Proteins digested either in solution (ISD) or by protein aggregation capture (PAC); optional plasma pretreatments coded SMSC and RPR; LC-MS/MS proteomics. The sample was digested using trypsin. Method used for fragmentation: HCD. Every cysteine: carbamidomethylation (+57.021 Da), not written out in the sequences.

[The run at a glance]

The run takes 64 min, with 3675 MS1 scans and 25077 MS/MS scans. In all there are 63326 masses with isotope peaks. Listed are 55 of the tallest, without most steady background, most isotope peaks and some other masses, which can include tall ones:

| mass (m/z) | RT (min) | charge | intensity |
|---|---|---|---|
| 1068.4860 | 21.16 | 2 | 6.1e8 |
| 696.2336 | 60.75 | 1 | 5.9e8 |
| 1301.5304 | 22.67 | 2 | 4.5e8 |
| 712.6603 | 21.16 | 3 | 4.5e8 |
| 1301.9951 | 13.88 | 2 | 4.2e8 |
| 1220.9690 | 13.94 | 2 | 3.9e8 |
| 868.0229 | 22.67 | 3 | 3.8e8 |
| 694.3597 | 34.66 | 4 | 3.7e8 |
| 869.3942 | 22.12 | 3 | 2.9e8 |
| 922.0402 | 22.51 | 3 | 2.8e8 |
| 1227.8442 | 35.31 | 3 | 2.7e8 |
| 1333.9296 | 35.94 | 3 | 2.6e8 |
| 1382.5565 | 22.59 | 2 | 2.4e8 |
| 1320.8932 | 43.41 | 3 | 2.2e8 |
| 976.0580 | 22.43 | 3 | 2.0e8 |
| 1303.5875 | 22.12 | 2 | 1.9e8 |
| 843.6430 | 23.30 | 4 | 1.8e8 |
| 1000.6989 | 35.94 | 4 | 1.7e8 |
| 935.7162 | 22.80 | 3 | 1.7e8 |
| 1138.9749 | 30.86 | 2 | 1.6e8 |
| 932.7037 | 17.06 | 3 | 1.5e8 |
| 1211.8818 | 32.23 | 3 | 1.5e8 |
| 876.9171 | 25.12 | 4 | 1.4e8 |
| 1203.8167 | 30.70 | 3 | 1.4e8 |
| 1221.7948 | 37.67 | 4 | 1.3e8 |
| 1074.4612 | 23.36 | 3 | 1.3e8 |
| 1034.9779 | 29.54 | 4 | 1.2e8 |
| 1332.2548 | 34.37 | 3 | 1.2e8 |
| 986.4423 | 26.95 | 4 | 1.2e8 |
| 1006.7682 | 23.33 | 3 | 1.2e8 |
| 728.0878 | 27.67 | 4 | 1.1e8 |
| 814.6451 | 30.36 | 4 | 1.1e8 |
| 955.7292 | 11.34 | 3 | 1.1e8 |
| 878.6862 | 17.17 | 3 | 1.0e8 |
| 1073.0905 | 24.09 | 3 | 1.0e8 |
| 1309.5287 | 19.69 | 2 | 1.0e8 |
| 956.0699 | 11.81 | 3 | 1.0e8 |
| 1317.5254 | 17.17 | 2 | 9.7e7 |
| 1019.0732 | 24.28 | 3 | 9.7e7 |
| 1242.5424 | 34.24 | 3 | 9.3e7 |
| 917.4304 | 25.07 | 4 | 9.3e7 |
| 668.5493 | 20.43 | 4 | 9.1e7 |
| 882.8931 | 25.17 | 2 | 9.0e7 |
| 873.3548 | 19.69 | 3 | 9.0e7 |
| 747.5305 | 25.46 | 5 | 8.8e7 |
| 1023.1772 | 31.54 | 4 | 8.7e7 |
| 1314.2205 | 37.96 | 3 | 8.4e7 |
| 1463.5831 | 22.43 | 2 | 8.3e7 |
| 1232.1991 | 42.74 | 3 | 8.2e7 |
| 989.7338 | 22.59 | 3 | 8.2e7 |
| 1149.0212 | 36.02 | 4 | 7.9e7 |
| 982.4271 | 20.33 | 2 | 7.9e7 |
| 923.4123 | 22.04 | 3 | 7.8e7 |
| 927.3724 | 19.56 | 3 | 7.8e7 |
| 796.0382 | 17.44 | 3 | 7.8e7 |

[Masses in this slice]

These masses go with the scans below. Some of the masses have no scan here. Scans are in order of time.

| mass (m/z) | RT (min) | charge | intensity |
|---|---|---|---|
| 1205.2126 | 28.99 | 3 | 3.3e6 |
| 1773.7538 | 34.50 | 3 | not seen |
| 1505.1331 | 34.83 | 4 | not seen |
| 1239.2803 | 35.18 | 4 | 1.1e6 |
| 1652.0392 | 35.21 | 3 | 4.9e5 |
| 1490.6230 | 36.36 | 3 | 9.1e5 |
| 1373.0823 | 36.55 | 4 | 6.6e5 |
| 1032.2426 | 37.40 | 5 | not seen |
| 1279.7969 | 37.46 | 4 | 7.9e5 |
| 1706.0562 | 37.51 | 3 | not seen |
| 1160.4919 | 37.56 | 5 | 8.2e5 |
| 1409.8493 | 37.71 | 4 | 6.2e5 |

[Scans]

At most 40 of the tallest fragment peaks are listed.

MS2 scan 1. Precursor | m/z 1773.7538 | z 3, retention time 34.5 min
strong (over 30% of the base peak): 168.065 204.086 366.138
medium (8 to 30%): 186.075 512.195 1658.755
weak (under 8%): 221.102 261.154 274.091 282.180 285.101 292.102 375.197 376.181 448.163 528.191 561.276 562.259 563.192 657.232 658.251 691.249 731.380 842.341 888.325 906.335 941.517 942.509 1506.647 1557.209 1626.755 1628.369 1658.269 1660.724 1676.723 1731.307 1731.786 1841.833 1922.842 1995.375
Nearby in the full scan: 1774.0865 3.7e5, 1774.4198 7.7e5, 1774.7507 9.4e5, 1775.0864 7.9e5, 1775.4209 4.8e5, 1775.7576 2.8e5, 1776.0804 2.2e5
Ranking: unassigned

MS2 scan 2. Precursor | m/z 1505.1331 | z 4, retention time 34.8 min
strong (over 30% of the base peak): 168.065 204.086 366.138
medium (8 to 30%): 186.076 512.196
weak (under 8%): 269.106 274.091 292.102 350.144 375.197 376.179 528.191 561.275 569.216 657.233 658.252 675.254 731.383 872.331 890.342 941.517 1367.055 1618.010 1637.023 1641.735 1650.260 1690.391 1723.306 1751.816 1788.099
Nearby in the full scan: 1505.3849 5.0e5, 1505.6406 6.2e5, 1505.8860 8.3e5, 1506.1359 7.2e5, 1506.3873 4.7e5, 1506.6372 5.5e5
Ranking: no peptide assigned

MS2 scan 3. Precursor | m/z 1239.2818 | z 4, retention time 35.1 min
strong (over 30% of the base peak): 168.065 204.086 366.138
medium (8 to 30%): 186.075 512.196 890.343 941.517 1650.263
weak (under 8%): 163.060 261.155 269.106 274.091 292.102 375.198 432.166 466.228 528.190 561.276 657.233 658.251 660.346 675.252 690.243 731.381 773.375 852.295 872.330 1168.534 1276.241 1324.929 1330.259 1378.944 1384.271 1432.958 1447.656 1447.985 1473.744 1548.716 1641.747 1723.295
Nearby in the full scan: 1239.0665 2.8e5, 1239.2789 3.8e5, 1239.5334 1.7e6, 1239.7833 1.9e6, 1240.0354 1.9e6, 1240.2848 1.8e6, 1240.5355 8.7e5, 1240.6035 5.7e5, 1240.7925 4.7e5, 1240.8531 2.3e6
Ranking:
* MHYDQSQPPYYN(HexNAc3Hex5Fuc1NeuAc1)VTAM(ox)NVPIAVWNGGK with an M+1 precursor, probability 0.90
Identified fragments: 168.07 -> HexNAc-2H2O oxonium, 186.08 -> HexNAc-H2O oxonium, 204.09 -> HexNAc oxonium, 261.16 -> y3, 269.11 -> b2, 274.09 -> NeuAc-H2O oxonium, 292.10 -> NeuAc oxonium, 366.14 -> HexHexNAc oxonium, 375.20 -> y4, 432.17 -> b3, 512.20 -> HexHexNAcFuc oxonium, 528.19 -> Hex2HexNAc oxonium, 561.28 -> y5, 657.23 -> HexHexNAcNeuAc oxonium, 660.35 -> y6, 675.25 -> b5, 731.38 -> y7, 872.33 -> b7-H2O, 890.34 -> b7, 941.52 -> y9, 1276.24 -> Y4^3, 1330.26 -> Y5^3, 1473.74 -> y14, 1548.72 -> Y0^2, 1650.26 -> Y1^2, 1723.30 -> Y1+Fuc^2

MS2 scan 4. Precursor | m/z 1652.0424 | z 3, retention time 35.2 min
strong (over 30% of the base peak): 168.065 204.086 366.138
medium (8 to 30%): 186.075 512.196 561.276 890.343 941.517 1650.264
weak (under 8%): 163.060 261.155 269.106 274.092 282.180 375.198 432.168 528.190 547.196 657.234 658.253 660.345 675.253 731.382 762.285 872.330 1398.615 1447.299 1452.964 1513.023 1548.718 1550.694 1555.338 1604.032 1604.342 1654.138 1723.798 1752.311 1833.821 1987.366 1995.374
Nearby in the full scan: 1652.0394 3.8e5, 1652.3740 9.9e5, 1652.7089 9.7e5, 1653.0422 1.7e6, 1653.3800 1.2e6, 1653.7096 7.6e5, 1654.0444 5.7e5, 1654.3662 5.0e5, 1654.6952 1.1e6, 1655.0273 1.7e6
Ranking:
* MHYDQSQPPYYN(HexNAc3Hex5Fuc1NeuAc1)VTAM(ox)NVPIAVWNGGK with an M+1 precursor, probability 0.90
Identified fragments: 168.07 -> HexNAc-2H2O oxonium, 186.08 -> HexNAc-H2O oxonium, 204.09 -> HexNAc oxonium, 261.16 -> y3, 269.11 -> b2, 274.09 -> NeuAc-H2O oxonium, 282.18 -> internal PIA, 366.14 -> HexHexNAc oxonium, 375.20 -> y4, 432.17 -> b3, 512.20 -> HexHexNAcFuc oxonium, 528.19 -> Hex2HexNAc oxonium, 547.20 -> b4, 561.28 -> y5, 657.23 -> HexHexNAcNeuAc oxonium, 660.35 -> y6, 675.25 -> b5, 731.38 -> y7, 762.29 -> b6, 872.33 -> b7-H2O, 890.34 -> b7, 941.52 -> y9, 1548.72 -> Y0^2, 1650.26 -> Y1^2

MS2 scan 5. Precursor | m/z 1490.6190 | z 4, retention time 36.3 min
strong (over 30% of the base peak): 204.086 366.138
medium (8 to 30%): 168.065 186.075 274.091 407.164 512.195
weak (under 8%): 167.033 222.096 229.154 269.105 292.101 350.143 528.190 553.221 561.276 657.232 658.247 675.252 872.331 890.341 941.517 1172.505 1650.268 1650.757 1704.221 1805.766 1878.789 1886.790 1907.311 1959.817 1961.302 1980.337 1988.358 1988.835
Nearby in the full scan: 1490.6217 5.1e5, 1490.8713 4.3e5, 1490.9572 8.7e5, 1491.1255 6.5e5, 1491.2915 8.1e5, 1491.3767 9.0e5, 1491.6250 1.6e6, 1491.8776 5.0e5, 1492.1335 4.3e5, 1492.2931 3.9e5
Ranking: not identified

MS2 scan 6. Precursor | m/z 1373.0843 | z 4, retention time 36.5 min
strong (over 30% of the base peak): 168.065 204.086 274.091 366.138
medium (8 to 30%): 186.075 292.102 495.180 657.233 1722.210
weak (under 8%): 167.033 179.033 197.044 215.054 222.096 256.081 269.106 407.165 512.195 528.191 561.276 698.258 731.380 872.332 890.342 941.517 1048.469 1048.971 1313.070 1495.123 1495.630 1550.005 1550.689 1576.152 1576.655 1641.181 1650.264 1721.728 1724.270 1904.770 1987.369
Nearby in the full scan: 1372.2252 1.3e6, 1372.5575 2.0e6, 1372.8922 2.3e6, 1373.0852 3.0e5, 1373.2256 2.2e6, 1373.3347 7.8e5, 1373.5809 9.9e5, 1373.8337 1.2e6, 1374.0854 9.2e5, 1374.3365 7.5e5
Ranking: no reliable match

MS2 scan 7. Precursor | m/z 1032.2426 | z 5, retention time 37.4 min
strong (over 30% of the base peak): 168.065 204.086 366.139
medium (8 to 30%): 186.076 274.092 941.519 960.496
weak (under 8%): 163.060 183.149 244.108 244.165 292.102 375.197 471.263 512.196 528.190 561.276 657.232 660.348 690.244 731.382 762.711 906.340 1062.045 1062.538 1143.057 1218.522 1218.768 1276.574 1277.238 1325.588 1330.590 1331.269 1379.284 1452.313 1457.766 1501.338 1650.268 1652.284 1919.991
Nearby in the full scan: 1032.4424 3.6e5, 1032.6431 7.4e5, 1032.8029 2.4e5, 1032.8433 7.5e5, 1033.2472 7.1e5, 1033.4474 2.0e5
Ranking: unassigned

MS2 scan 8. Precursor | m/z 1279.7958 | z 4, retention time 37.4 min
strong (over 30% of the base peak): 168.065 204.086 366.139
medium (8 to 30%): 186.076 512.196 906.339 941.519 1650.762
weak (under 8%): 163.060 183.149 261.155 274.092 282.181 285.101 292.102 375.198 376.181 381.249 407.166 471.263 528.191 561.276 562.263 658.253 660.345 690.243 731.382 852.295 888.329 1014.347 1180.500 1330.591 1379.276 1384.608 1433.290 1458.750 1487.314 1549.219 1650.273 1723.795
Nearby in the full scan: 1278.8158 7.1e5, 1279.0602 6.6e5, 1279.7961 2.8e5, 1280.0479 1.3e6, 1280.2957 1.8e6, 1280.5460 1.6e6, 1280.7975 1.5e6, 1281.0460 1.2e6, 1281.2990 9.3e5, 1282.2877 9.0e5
Ranking: unknown

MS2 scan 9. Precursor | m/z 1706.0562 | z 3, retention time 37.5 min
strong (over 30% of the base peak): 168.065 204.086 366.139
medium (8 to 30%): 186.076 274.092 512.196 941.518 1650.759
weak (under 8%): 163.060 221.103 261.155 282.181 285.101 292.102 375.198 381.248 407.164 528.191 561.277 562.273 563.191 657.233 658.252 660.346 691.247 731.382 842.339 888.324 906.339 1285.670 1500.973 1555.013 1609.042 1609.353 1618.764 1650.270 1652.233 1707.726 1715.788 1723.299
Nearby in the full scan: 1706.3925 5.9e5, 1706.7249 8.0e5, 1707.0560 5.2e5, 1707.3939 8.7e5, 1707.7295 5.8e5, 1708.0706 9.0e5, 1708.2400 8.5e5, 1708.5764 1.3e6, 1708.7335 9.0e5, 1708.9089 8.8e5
Ranking:
* M(ox)HYDQSQPPYYN(HexNAc3Hex6Fuc1NeuAc1)VTAMNVPIAVWNGGK with an M+1 precursor, probability 0.90
Identified fragments: 168.07 -> HexNAc-2H2O oxonium, 186.08 -> HexNAc-H2O oxonium, 204.09 -> HexNAc oxonium, 221.10 -> b2-CH4SO, 261.16 -> y3, 274.09 -> NeuAc-H2O oxonium, 282.18 -> internal PIA, 285.10 -> b2, 292.10 -> NeuAc oxonium, 366.14 -> HexHexNAc oxonium, 375.20 -> y4, 381.25 -> internal VPIA, 512.20 -> HexHexNAcFuc oxonium, 528.19 -> Hex2HexNAc oxonium, 561.28 -> y5, 563.19 -> b4, 657.23 -> HexHexNAcNeuAc oxonium, 660.35 -> y6, 691.25 -> b5, 731.38 -> y7, 842.34 -> b7-CH4SO, 888.32 -> b7-H2O, 906.34 -> b7, 941.52 -> y9, 1285.67 -> y12, 1650.27 -> Y1^2, 1650.76 -> Y1^2+i, 1723.30 -> Y1+Fuc^2

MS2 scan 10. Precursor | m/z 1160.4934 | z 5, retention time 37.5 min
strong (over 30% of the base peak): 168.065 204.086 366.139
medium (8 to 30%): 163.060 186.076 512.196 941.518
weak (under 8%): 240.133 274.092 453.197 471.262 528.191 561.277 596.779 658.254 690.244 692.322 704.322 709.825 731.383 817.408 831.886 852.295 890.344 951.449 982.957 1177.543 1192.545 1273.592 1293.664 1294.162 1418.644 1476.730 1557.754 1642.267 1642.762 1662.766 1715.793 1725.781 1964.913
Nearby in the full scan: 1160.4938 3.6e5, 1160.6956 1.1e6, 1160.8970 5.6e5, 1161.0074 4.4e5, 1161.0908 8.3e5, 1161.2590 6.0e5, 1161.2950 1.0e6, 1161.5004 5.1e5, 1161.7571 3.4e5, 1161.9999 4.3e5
Ranking: unknown

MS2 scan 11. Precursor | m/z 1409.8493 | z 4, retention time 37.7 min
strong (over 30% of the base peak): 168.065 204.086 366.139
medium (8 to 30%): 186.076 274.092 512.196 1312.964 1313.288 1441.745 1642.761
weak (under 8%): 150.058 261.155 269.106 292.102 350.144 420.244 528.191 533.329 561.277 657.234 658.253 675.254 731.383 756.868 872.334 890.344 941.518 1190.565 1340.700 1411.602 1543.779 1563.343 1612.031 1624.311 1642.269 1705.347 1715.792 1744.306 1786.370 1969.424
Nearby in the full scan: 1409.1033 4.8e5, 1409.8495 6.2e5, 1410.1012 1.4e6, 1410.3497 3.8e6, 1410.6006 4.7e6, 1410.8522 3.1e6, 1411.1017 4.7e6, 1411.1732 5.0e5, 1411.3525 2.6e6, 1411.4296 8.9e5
Ranking: unassigned

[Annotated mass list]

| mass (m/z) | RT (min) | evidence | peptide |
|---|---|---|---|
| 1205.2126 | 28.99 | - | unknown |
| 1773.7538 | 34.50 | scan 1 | unknown |
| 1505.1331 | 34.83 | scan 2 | unknown |
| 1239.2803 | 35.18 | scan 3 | MHYDQSQPPYYN(HexNAc3Hex5Fuc1NeuAc1)VTAM(ox)NVPIAVWNGGK with an M+1 precursor |
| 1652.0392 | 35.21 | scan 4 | MHYDQSQPPYYN(HexNAc3Hex5Fuc1NeuAc1)VTAM(ox)NVPIAVWNGGK with an M+1 precursor |
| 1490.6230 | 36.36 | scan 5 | unknown |
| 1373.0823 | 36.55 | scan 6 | unknown |
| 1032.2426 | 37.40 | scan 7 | unknown |
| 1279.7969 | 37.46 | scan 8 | unknown |
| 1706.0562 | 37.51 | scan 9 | M(ox)HYDQSQPPYYN(HexNAc3Hex6Fuc1NeuAc1)VTAMNVPIAVWNGGK with an M+1 precursor |
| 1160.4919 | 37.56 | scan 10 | unknown |
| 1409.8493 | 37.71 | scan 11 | unknown |